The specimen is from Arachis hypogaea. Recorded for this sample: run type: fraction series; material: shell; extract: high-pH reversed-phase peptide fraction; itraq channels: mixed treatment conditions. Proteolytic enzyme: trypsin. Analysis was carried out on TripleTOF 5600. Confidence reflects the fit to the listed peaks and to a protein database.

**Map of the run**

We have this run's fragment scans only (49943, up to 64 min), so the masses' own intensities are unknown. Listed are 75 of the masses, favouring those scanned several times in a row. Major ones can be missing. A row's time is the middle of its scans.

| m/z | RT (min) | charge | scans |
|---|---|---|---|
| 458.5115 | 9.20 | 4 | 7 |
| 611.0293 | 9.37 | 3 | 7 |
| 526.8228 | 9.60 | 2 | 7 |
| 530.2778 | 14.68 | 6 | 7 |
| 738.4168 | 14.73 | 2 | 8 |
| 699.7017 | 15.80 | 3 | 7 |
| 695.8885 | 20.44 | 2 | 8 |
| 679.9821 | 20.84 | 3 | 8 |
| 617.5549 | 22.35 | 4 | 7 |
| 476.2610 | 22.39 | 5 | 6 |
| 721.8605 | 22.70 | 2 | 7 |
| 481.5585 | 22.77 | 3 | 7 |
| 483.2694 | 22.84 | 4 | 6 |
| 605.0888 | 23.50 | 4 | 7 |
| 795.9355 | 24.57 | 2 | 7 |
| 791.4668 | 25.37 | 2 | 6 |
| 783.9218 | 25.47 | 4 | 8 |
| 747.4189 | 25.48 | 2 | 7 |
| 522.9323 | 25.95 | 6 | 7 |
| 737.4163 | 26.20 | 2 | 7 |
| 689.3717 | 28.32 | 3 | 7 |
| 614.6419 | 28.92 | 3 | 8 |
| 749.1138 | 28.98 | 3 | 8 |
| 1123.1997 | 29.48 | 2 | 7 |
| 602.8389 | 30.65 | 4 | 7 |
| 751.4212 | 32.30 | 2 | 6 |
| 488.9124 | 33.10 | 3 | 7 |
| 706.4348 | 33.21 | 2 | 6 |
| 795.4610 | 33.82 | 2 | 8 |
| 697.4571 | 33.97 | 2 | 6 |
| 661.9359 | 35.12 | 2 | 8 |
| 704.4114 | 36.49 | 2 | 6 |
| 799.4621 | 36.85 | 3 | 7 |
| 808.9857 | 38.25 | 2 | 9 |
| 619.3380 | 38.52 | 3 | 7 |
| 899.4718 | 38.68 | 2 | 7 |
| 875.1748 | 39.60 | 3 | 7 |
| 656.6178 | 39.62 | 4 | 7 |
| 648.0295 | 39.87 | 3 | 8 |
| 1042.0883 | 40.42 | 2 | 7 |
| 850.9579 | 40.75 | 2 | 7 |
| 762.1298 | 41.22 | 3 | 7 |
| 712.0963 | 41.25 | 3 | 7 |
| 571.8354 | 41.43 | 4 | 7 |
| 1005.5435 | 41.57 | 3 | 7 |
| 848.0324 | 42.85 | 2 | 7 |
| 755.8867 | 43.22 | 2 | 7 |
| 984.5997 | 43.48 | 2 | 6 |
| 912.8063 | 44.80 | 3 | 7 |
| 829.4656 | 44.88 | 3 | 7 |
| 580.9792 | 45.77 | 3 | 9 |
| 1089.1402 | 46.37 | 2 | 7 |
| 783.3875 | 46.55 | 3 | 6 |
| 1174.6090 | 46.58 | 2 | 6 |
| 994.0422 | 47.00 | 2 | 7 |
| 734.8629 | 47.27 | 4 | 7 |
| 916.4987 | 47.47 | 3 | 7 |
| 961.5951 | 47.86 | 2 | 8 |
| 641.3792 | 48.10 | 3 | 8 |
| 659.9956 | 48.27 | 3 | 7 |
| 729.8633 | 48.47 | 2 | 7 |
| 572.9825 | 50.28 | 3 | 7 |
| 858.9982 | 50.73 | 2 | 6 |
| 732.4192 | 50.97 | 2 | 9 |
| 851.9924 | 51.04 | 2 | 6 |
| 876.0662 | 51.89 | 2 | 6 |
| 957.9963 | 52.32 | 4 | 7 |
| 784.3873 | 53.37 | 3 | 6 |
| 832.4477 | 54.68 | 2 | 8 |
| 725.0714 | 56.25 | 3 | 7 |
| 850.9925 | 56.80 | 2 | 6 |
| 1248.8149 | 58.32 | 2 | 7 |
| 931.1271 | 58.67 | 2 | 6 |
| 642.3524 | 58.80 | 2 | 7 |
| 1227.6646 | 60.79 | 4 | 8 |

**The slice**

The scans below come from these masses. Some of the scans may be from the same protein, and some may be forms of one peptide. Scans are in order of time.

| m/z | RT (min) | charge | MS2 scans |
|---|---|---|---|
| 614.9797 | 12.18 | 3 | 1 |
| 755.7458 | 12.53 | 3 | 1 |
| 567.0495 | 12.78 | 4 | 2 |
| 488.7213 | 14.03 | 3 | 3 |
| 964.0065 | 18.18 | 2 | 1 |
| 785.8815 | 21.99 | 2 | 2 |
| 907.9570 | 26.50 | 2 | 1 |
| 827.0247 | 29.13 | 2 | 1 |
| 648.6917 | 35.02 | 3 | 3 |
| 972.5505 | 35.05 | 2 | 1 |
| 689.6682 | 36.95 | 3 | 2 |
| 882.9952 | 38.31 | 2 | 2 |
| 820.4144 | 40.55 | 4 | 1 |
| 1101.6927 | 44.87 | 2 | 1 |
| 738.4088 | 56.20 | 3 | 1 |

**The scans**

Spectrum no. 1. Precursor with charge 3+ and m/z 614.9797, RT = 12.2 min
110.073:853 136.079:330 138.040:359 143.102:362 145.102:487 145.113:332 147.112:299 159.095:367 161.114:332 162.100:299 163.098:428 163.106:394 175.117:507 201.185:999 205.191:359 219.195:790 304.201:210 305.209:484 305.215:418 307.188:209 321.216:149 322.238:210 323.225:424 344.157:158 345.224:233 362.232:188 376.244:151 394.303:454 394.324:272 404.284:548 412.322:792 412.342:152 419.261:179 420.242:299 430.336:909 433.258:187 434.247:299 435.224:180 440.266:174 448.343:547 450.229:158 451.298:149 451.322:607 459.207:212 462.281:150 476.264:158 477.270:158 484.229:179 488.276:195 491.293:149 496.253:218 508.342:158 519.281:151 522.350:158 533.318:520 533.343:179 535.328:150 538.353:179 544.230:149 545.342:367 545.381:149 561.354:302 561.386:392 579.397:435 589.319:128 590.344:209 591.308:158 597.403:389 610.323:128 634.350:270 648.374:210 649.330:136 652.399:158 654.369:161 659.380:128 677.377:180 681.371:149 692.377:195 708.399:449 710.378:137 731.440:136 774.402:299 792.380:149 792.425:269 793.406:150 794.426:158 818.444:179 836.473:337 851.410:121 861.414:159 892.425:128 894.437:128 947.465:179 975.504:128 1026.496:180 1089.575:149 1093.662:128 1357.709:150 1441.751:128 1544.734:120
Best hit: [+304.2054]-VEGSDSQQYTVAVR
Confidence: fairly high, 90%
From: Intermembrane lipid transfer protein VPS13-like C-terminal domain-containing protein (Ahy_Scaffold1g107046, A0A444WUE5)
Marked peaks: 175.117 = y1, 305.215 = cleaved tag, 345.224 = y3, 404.284 = b1, 533.318 = b2, 545.342 = y5, 590.344 = b3, 659.380 = b4-18, 677.377 = b4, 708.399 = y6, 774.402 = b5-18, 818.444 = y7-18, 836.473 = y7, 861.414 = b6-18

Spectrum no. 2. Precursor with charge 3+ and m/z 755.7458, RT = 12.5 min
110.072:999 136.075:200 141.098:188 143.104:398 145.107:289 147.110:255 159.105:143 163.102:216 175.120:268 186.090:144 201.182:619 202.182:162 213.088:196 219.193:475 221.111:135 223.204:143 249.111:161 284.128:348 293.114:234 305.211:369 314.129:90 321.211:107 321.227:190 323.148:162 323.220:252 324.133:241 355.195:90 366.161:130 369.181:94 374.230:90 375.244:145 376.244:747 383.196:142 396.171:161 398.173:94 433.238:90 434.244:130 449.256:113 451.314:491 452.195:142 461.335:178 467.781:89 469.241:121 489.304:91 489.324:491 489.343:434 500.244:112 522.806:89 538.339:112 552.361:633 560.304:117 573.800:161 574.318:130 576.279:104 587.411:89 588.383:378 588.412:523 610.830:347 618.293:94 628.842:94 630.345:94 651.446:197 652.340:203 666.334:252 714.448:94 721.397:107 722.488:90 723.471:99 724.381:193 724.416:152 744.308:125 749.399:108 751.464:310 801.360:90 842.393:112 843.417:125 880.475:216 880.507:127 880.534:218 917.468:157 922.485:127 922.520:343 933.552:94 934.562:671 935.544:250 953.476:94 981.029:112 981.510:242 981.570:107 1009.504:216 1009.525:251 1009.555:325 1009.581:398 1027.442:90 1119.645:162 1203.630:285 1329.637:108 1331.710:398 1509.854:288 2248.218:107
Best hit: [+304.2054]-AIVYEEHGQPDAVTK[+304.2054]
Confidence: high, 99%
From: Enoyl-[acyl-carrier-protein] reductase, mitochondrial (Ahy_A08g039246, A0A445BVQ2)
Marked peaks: 110.072 = immonium H, 136.075 = immonium Y, 305.211 = cleaved tag, 323.148 = HGQ internal, 324.133 = EHG internal, 376.244 = b1, 383.196 = PDAV internal, 451.314 = y1, 461.335 = a2, 467.781 = y6^2+, 489.343 = b2, 522.806 = y7-18^2+, 552.361 = y2, 573.800 = b7^2+, 588.412 = b3, 628.842 = y9^2+, 651.446 = y3, 723.471 = a4, 751.464 = b4, 880.507 = b5, 934.562 = y6, 1009.555 = b6, 1119.645 = y8, 1203.630 = b8, 1331.710 = b9

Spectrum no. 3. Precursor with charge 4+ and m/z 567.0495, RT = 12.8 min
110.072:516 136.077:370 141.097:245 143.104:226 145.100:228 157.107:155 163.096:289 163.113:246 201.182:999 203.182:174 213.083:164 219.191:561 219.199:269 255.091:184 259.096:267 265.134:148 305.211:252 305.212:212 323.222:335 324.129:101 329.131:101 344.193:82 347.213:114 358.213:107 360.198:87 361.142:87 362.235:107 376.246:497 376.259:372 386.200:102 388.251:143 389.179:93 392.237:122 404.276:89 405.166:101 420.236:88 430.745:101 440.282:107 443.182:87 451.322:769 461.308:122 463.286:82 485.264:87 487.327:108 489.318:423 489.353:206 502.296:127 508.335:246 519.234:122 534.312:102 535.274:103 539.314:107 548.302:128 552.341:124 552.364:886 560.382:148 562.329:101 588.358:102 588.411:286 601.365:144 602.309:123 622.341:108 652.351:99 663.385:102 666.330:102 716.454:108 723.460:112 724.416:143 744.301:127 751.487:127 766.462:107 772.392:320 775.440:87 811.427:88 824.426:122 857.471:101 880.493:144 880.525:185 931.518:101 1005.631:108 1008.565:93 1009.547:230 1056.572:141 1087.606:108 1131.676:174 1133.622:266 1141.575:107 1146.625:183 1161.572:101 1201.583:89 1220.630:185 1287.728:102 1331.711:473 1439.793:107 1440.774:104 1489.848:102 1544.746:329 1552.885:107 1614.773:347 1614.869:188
The same neutral mass as scan 2, at another charge and at about the same time. Recurring here: scan 2's b1, b3, b5, b6, b9, y1 and y2.
Best hit: [+304.2054]-AIVYEEHGQPDAVTK[+304.2054]
Confidence: high, 99%
From: Enoyl-[acyl-carrier-protein] reductase, mitochondrial (Ahy_A08g039246, A0A445BVQ2)
Marked peaks: 110.072 = immonium H, 136.077 = immonium Y, 305.212 = cleaved tag, 324.129 = EHG internal, 376.246 = b1, 451.322 = y1, 552.364 = y2, 588.411 = b3, 602.309 = b8^2+, 772.392 = b11^2+, 880.493 = b5, 1009.547 = b6, 1146.625 = b7, 1331.711 = b9

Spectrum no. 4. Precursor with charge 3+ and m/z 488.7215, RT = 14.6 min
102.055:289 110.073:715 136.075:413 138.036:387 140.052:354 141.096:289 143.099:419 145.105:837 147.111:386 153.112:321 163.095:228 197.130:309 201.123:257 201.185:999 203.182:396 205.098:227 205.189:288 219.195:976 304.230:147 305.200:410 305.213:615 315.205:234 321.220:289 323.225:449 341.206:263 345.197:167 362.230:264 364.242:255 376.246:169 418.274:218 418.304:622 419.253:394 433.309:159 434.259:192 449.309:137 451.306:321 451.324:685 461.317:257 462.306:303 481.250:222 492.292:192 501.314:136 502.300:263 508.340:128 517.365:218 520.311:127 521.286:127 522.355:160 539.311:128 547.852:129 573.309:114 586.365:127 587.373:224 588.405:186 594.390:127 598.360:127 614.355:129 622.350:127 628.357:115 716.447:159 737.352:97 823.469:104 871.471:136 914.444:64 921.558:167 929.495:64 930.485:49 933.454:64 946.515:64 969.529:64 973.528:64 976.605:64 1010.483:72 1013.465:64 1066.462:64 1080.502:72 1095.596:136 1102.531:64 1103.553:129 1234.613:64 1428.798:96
Best hit: no peptide assigned

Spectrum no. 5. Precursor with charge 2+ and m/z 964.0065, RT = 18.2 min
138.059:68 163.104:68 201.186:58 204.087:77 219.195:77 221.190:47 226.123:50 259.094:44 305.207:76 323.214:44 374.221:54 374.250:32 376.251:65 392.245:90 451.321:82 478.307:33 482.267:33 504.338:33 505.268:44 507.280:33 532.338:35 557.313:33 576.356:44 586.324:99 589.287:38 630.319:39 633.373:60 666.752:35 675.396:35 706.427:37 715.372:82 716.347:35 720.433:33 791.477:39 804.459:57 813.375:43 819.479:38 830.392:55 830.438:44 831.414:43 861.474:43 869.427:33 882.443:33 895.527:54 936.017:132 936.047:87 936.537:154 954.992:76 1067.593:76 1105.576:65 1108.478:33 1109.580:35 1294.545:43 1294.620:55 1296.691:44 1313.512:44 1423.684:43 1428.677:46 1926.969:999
Best hit: [+304.2054]-SLQSVYDDESPQVR
Confidence: fairly high, 90%
From: Potassium transporter (Ahy_B06g084427, A0A444YRW4)
Marked peaks: 392.245 = b1, 482.267 = y4-17, 586.324 = y5, 633.373 = b3, 715.372 = y6, 720.433 = b4, 813.375 = y7-17, 819.479 = b5, 830.392 = y7, 954.992 = parent-18^2+, 1108.478 = y9, 1428.677 = b10, 1926.969 = parent

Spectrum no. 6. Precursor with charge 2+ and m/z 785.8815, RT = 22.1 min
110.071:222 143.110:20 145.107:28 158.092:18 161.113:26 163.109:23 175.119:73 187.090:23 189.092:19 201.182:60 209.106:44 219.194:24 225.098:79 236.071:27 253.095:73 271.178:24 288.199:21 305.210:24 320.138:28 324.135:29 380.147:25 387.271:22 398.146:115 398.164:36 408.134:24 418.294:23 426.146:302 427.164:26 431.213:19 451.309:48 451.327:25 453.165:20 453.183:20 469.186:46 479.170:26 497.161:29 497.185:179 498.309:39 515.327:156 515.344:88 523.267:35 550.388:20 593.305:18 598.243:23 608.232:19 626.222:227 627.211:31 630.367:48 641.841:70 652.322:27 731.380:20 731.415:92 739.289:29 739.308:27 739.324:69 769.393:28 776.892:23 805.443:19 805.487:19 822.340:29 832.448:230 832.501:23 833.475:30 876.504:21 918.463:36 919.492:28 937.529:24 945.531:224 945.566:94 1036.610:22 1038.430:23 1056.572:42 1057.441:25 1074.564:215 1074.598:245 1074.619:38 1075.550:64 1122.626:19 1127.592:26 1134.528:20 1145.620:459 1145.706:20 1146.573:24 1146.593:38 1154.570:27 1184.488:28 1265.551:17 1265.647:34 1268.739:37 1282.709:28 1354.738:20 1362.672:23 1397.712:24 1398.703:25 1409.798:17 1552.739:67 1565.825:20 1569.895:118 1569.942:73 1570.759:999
Best hit: [+42.0106]-MDHAELTTDQVLR
Confidence: high, 99%
From: V-type proton ATPase subunit H (Ahy_B01g052559, A0A445APS4)
Marked peaks: 110.071 = immonium H, 158.092 = y1-17, 175.119 = y1, 225.098 = DH-28 internal, 253.095 = DH internal, 271.178 = y2-17, 288.199 = y2, 387.271 = y3, 398.146 = a3, 408.134 = b3-18, 426.146 = b3, 431.213 = LTTD internal, 469.186 = a4, 479.170 = b4-18, 497.185 = b4, 498.309 = y4-17, 515.327 = y4, 626.222 = b5, 630.367 = y5, 641.841 = y11^2+, 731.415 = y6, 739.308 = b6, 822.340 = b7-18, 832.448 = y7, 945.531 = y8, 1038.430 = b9-18, 1056.572 = y9-18, 1074.564 = y9, 1127.592 = y10-18, 1145.620 = y10, 1184.488 = b10, 1265.551 = b11-18, 1265.647 = y11-17, 1397.712 = y12, 1398.703 = y12 M+1, 1570.759 = parent

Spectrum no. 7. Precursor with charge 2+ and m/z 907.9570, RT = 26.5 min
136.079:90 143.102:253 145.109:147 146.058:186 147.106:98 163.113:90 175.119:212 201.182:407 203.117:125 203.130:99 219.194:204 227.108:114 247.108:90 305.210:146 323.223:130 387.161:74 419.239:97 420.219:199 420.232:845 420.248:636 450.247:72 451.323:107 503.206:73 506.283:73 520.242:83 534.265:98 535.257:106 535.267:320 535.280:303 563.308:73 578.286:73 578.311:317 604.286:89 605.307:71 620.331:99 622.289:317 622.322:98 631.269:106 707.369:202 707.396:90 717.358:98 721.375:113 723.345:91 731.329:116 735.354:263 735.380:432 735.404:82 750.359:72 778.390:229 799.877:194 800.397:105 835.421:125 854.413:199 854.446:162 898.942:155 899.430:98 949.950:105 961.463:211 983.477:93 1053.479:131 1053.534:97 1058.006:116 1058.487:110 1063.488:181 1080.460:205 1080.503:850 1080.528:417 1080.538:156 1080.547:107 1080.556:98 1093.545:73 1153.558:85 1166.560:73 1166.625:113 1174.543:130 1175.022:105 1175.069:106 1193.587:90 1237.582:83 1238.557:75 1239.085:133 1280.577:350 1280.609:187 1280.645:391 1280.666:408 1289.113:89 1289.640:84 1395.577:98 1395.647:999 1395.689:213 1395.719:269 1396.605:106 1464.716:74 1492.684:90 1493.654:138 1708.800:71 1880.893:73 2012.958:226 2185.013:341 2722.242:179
Best hit: [+304.2054]-NDSIPEFEQFQR as its M+1 isotope
Confidence: fairly high, 90%
Marked peaks: 175.119 = y1, 305.210 = cleaved tag, 450.247 = y3, 506.283 = a2, 578.311 = y4, 604.286 = b3-17, 854.413 = y6, 898.942 = parent-17^2+, 983.477 = y7, 1063.488 = y8-17, 1080.503 = y8, 1193.587 = y9, 1280.609 = y10, 1395.647 = y11

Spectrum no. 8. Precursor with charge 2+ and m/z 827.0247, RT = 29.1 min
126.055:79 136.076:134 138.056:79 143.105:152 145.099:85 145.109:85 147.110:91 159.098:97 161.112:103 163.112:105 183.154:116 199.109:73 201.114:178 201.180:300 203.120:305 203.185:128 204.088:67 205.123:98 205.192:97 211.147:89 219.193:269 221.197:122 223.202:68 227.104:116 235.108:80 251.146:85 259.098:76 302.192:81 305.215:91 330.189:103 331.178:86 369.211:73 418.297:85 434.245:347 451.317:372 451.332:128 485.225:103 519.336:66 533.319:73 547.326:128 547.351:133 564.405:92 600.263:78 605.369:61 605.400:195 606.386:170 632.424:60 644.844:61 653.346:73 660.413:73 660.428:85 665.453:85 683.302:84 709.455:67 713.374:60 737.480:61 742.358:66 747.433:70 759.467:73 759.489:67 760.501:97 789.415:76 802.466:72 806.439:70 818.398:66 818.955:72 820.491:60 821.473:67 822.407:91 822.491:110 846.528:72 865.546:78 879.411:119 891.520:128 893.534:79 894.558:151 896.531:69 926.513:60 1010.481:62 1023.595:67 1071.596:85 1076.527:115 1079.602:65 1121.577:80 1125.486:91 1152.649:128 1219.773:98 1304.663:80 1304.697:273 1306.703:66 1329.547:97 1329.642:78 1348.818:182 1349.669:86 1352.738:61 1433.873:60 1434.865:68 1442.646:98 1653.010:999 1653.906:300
Best hit: [+304.2054]-ELLVSVGSIK[+304.2054]
Confidence: fairly high, 90%
From: Activator of Hsp90 ATPase AHSA1-like N-terminal domain-containing protein (Ahy_B05g074542, A0A444YZ69)
Marked peaks: 305.215 = cleaved tag, 451.317 = y1, 519.336 = a2, 564.405 = y2, 632.424 = a3, 660.428 = b3, 759.489 = b4, 846.528 = b5, 894.558 = y6, 1219.773 = y9

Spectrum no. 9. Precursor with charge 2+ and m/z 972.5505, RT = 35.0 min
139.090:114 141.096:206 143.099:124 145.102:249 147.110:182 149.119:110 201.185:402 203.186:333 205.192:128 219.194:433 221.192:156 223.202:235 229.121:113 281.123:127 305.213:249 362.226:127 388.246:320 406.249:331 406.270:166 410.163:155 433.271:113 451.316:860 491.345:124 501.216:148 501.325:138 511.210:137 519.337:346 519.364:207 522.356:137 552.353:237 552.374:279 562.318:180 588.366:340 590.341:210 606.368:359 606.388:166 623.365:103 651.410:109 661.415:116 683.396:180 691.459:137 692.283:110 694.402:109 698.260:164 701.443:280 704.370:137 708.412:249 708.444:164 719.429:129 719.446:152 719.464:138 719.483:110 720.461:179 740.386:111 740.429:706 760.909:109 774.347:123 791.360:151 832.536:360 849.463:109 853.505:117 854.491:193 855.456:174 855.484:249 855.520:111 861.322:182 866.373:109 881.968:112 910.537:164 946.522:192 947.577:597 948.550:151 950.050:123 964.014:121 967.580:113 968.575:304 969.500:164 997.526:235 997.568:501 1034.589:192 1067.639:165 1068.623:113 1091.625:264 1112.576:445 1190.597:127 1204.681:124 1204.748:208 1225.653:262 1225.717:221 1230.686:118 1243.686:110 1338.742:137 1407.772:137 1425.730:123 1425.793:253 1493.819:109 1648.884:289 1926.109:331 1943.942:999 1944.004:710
Best hit: [+304.2054]-TLSIIDSGIGMTK[+304.2054]
Confidence: high, 99%
From: Heat shock protein (DS421_19g675950, A0A6B9VEY1)
Marked peaks: 305.213 = cleaved tag, 451.316 = y1, 491.345 = a2, 501.325 = b2-18, 519.337 = b2, 552.374 = y2, 588.366 = b3-18, 606.368 = b3, 683.396 = y3, 691.459 = a4, 701.443 = b4-18, 719.464 = b4, 740.429 = y4, 832.536 = b5, 853.505 = y5, 910.537 = y6, 947.577 = b6, 997.568 = y7, 1034.589 = b7, 1091.625 = b8, 1112.576 = y8, 1225.653 = y9, 1338.742 = y10, 1407.772 = y11-18, 1425.793 = y11, 1493.819 = b12

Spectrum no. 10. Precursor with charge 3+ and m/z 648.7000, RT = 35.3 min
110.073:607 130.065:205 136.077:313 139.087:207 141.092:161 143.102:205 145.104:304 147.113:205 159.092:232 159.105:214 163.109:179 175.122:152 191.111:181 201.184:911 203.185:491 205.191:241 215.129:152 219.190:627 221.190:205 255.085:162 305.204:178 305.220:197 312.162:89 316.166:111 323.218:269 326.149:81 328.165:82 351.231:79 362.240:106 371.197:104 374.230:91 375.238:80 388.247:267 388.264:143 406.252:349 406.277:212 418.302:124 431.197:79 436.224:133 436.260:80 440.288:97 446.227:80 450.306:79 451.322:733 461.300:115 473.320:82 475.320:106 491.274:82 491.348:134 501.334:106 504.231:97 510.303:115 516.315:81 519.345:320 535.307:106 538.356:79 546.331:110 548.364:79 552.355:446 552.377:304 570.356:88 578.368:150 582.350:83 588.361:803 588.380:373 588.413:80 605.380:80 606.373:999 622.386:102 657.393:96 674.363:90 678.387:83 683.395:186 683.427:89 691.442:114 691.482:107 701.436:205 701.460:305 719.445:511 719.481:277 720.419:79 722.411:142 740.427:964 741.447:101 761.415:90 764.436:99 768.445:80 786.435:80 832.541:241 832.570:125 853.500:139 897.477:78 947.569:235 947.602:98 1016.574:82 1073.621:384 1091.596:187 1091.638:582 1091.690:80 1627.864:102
Same neutral mass as scan 9, at another charge and at about the same time. Recurring here: that scan's b3, b5, b6, b8, y1, y3, y4 and y5.
Best hit: [+304.2054]-TLSIIDSGIGMTK[+304.2054]
Confidence: high, 99%
From: Heat shock protein (DS421_19g675950, A0A6B9VEY1)
Marked peaks: 451.322 = y1, 491.348 = a2, 501.334 = b2-18, 519.345 = b2, 552.355 = y2, 588.361 = b3-18, 606.373 = b3, 683.395 = y3, 701.460 = b4-18, 722.411 = y4-18, 740.427 = y4, 761.415 = y12-17^2+, 832.541 = b5, 853.500 = y5, 947.569 = b6, 1016.574 = b7-18, 1073.621 = b8-18, 1091.638 = b8

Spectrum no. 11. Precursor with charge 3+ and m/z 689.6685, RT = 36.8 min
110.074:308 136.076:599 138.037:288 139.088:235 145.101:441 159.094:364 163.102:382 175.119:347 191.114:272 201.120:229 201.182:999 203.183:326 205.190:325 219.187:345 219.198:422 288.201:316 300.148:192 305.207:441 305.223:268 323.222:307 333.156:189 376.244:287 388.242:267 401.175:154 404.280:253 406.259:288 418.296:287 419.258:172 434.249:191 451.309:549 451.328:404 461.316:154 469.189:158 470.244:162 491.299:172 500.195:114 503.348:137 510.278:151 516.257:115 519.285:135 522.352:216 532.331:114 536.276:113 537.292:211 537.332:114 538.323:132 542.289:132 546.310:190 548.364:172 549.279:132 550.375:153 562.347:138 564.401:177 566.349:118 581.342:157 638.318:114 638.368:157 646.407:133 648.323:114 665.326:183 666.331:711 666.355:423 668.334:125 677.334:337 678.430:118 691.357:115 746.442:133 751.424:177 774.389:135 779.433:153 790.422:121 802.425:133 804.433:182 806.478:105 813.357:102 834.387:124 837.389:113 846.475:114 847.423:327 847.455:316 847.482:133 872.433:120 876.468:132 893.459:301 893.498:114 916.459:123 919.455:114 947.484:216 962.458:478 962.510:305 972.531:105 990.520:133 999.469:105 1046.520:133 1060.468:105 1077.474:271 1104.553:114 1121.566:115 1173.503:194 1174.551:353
Best hit: [+304.2054]-TMEINPDN[+0.9840]GIMEELR
Confidence: high, 98%
From: Heat shock protein (DS421_19g675950, A0A6B9VEY1)
Marked peaks: 175.119 = y1, 288.201 = y2, 406.259 = b1, 519.285 = b2-18, 537.292 = b2, 648.323 = b3-18, 666.331 = b3, 677.334 = y5, 779.433 = b4, 790.422 = y6, 847.423 = y7, 893.459 = b5, 962.458 = y8, 972.531 = b6-18, 990.520 = b6, 1060.468 = y9-17, 1077.474 = y9, 1174.551 = y10

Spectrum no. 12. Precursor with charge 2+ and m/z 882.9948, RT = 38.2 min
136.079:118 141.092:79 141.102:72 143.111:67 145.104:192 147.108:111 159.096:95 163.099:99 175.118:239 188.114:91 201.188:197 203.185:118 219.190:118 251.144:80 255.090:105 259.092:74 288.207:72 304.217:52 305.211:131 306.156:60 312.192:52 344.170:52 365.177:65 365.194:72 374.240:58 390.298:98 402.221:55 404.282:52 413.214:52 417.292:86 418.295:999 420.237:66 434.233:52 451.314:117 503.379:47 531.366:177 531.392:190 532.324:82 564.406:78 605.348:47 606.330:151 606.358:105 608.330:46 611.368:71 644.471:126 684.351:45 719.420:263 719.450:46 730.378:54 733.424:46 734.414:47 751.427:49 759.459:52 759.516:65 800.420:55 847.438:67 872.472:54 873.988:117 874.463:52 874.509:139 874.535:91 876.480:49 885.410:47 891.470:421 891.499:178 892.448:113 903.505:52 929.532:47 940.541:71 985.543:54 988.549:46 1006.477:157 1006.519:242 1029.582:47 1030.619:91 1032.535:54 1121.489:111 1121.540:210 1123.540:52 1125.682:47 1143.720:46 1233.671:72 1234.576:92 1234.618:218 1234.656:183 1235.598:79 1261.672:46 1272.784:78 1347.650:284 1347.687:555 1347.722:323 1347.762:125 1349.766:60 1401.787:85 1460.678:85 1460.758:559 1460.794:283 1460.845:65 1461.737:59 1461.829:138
Best hit: [+304.2054]-ILLDDGTSNILMR
Confidence: high, 99%
From: Uncharacterized protein (Ahy_B06g080848, A0A444YJA2)
Marked peaks: 175.118 = y1, 305.211 = cleaved tag, 306.156 = y2, 390.298 = a1, 402.221 = y3-17, 418.295 = b1, 503.379 = a2, 532.324 = y4, 644.471 = b3, 873.988 = parent-18^2+, 874.509 = b5, 891.470 = y8, 1121.540 = y10, 1233.671 = b9, 1234.618 = y11, 1347.687 = y12

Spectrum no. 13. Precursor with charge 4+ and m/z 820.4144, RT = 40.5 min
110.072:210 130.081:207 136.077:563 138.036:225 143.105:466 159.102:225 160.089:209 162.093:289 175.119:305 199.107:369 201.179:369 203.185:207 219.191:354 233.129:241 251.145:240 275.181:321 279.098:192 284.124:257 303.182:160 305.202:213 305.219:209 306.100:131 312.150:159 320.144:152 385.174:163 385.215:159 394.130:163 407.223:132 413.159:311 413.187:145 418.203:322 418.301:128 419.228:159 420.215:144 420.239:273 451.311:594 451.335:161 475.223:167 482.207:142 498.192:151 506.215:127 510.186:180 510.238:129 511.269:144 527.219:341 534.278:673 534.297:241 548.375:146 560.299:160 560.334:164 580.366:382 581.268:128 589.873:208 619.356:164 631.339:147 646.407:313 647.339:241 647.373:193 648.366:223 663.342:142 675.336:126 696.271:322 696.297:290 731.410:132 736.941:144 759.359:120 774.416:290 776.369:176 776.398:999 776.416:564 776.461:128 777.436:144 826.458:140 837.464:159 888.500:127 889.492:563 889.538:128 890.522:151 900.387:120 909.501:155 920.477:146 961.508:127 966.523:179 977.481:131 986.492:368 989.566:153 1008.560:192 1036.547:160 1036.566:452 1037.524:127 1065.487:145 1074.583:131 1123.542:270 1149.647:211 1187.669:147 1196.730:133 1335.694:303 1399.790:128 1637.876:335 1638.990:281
Best hit: [+304.2054]-DNIEIFIPEGENPEFYTEEQEK[+304.2054]
Confidence: high, 99%
From: Zinc-finger domain-containing protein (Ahy_A10g049581, A0A445B7G2)
Marked peaks: 136.077 = immonium Y, 284.124 = PEG internal, 419.228 = y4^2+, 420.239 = b1, 451.311 = y1, 534.278 = b2, 580.366 = y2, 647.373 = b3, 776.416 = b4, 837.464 = y4, 889.492 = b5, 966.523 = y5, 1036.566 = b6, 1065.487 = y15^2+, 1149.647 = b7

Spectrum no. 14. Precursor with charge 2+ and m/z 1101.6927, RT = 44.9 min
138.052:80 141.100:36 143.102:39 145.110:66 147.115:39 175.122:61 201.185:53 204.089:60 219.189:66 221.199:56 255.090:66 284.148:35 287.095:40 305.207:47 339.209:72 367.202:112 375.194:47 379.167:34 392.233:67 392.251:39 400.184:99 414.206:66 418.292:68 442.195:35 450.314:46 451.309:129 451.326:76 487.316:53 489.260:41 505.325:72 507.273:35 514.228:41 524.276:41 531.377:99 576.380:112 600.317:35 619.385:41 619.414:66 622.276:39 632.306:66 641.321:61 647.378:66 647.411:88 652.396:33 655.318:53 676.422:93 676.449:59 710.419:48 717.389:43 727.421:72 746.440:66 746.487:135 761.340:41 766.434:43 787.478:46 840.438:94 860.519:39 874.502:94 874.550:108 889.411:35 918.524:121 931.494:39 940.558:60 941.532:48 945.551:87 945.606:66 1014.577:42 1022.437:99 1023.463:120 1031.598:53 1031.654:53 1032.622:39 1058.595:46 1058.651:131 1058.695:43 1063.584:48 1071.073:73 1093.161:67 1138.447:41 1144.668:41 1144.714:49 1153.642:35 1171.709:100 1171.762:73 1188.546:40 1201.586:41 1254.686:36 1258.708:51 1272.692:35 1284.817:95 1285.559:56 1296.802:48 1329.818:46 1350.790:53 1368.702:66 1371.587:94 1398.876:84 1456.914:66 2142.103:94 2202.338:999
Best hit: [+304.2054]-SLAAVQALLLNQGPAK[+304.2054]
Confidence: high, 99%
From: dynamin GTPase (Ahy_B08g089687, A0A444XYL5)
Marked peaks: 392.251 = b1, 451.326 = y1, 487.316 = b2-18, 505.325 = b2, 619.414 = y3, 647.411 = b4, 676.422 = y4, 918.524 = y6, 945.551 = b7, 1014.577 = y7-17, 1031.598 = y7, 1058.651 = b8, 1093.161 = parent-17^2+, 1144.714 = y8, 1284.817 = b10, 1398.876 = b11, 2202.338 = parent

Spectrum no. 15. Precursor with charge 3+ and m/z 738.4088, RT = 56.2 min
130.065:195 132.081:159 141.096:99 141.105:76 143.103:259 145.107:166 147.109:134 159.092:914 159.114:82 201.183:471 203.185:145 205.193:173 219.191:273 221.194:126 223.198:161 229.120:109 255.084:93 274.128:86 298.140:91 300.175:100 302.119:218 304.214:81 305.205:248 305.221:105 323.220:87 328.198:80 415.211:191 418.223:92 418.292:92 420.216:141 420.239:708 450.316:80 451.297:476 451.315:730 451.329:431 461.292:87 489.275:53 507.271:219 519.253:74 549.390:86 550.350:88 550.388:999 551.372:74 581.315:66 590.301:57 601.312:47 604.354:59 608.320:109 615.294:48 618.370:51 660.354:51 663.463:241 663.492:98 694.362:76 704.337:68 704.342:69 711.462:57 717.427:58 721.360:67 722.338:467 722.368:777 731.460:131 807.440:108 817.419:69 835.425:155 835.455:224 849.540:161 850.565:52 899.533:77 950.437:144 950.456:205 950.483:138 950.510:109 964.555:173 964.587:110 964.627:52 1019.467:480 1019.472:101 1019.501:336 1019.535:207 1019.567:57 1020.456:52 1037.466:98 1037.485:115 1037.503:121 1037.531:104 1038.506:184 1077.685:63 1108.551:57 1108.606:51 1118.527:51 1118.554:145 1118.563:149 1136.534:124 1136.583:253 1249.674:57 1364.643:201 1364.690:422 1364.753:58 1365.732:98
Best hit: [+304.2054]-N[+0.9840]STNIDSVIDWLVK[+304.2054]
Confidence: high, 99%
From: ADP-ribosylation factor-like protein 8A (Ahy_B05g079696, A0A444ZAM2)
Marked peaks: 159.092 = immonium W, 420.239 = b1, 451.315 = y1, 507.271 = b2, 550.388 = y2, 590.301 = b3-18, 608.320 = b3, 663.463 = y3, 704.342 = b4-18, 722.368 = b4, 835.455 = b5, 849.540 = y4, 950.483 = b6, 964.587 = y5, 1019.501 = b7-18, 1037.503 = b7, 1118.563 = b8-18, 1136.583 = b8, 1249.674 = b9, 1364.690 = b10

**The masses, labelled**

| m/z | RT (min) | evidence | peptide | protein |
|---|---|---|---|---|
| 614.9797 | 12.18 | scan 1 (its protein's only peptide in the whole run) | [+304.2054]-VEGSDSQQYTVAVR | Intermembrane lipid transfer protein VPS13-like C-terminal domain-containing protein (A0A444WUE5) (rests on one peptide) |
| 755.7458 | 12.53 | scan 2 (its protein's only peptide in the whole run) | [+304.2054]-AIVYEEHGQPDAVTK[+304.2054] | Enoyl-[acyl-carrier-protein] reductase, mitochondrial (A0A445BVQ2) (rests on one peptide) |
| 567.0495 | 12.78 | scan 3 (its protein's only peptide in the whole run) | [+304.2054]-AIVYEEHGQPDAVTK[+304.2054] | Enoyl-[acyl-carrier-protein] reductase, mitochondrial (A0A445BVQ2) (rests on one peptide) |
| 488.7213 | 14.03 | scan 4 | unknown | - |
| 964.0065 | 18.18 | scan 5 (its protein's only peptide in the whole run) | [+304.2054]-SLQSVYDDESPQVR | Potassium transporter (A0A444YRW4) (rests on one peptide) |
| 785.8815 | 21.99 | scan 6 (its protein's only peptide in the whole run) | [+42.0106]-MDHAELTTDQVLR | V-type proton ATPase subunit H (A0A445APS4) (rests on one peptide) |
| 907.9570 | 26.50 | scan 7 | [+304.2054]-NDSIPEFEQFQR as its M+1 isotope | - |
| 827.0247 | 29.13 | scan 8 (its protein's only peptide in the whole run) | [+304.2054]-ELLVSVGSIK[+304.2054] | Activator of Hsp90 ATPase AHSA1-like N-terminal domain-containing protein (A0A444YZ69) (rests on one peptide) |
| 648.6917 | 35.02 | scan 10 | [+304.2054]-TLSIIDSGIGMTK[+304.2054] | Heat shock protein (A0A6B9VEY1) |
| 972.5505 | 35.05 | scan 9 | [+304.2054]-TLSIIDSGIGMTK[+304.2054] | Heat shock protein (A0A6B9VEY1) |
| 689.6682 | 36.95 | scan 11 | [+304.2054]-TMEINPDN[+0.9840]GIMEELR | Heat shock protein (A0A6B9VEY1) |
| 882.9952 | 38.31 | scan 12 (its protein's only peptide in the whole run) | [+304.2054]-ILLDDGTSNILMR | Uncharacterized protein (A0A444YJA2) (rests on one peptide) |
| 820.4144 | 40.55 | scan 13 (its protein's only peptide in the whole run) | [+304.2054]-DNIEIFIPEGENPEFYTEEQEK[+304.2054] | Zinc-finger domain-containing protein (A0A445B7G2) (rests on one peptide) |
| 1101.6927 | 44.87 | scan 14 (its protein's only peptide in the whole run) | [+304.2054]-SLAAVQALLLNQGPAK[+304.2054] | dynamin GTPase (A0A444XYL5) (rests on one peptide) |
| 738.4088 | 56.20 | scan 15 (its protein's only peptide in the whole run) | [+304.2054]-N[+0.9840]STNIDSVIDWLVK[+304.2054] | ADP-ribosylation factor-like protein 8A (A0A444ZAM2) (rests on one peptide) |

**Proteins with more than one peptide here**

- Scans 9, 10 and 11: 2 peptides of Heat shock protein (DS421_19g675950, A0A6B9VEY1). These scans cover residues 82-94 and 587-601 of its 680 residues.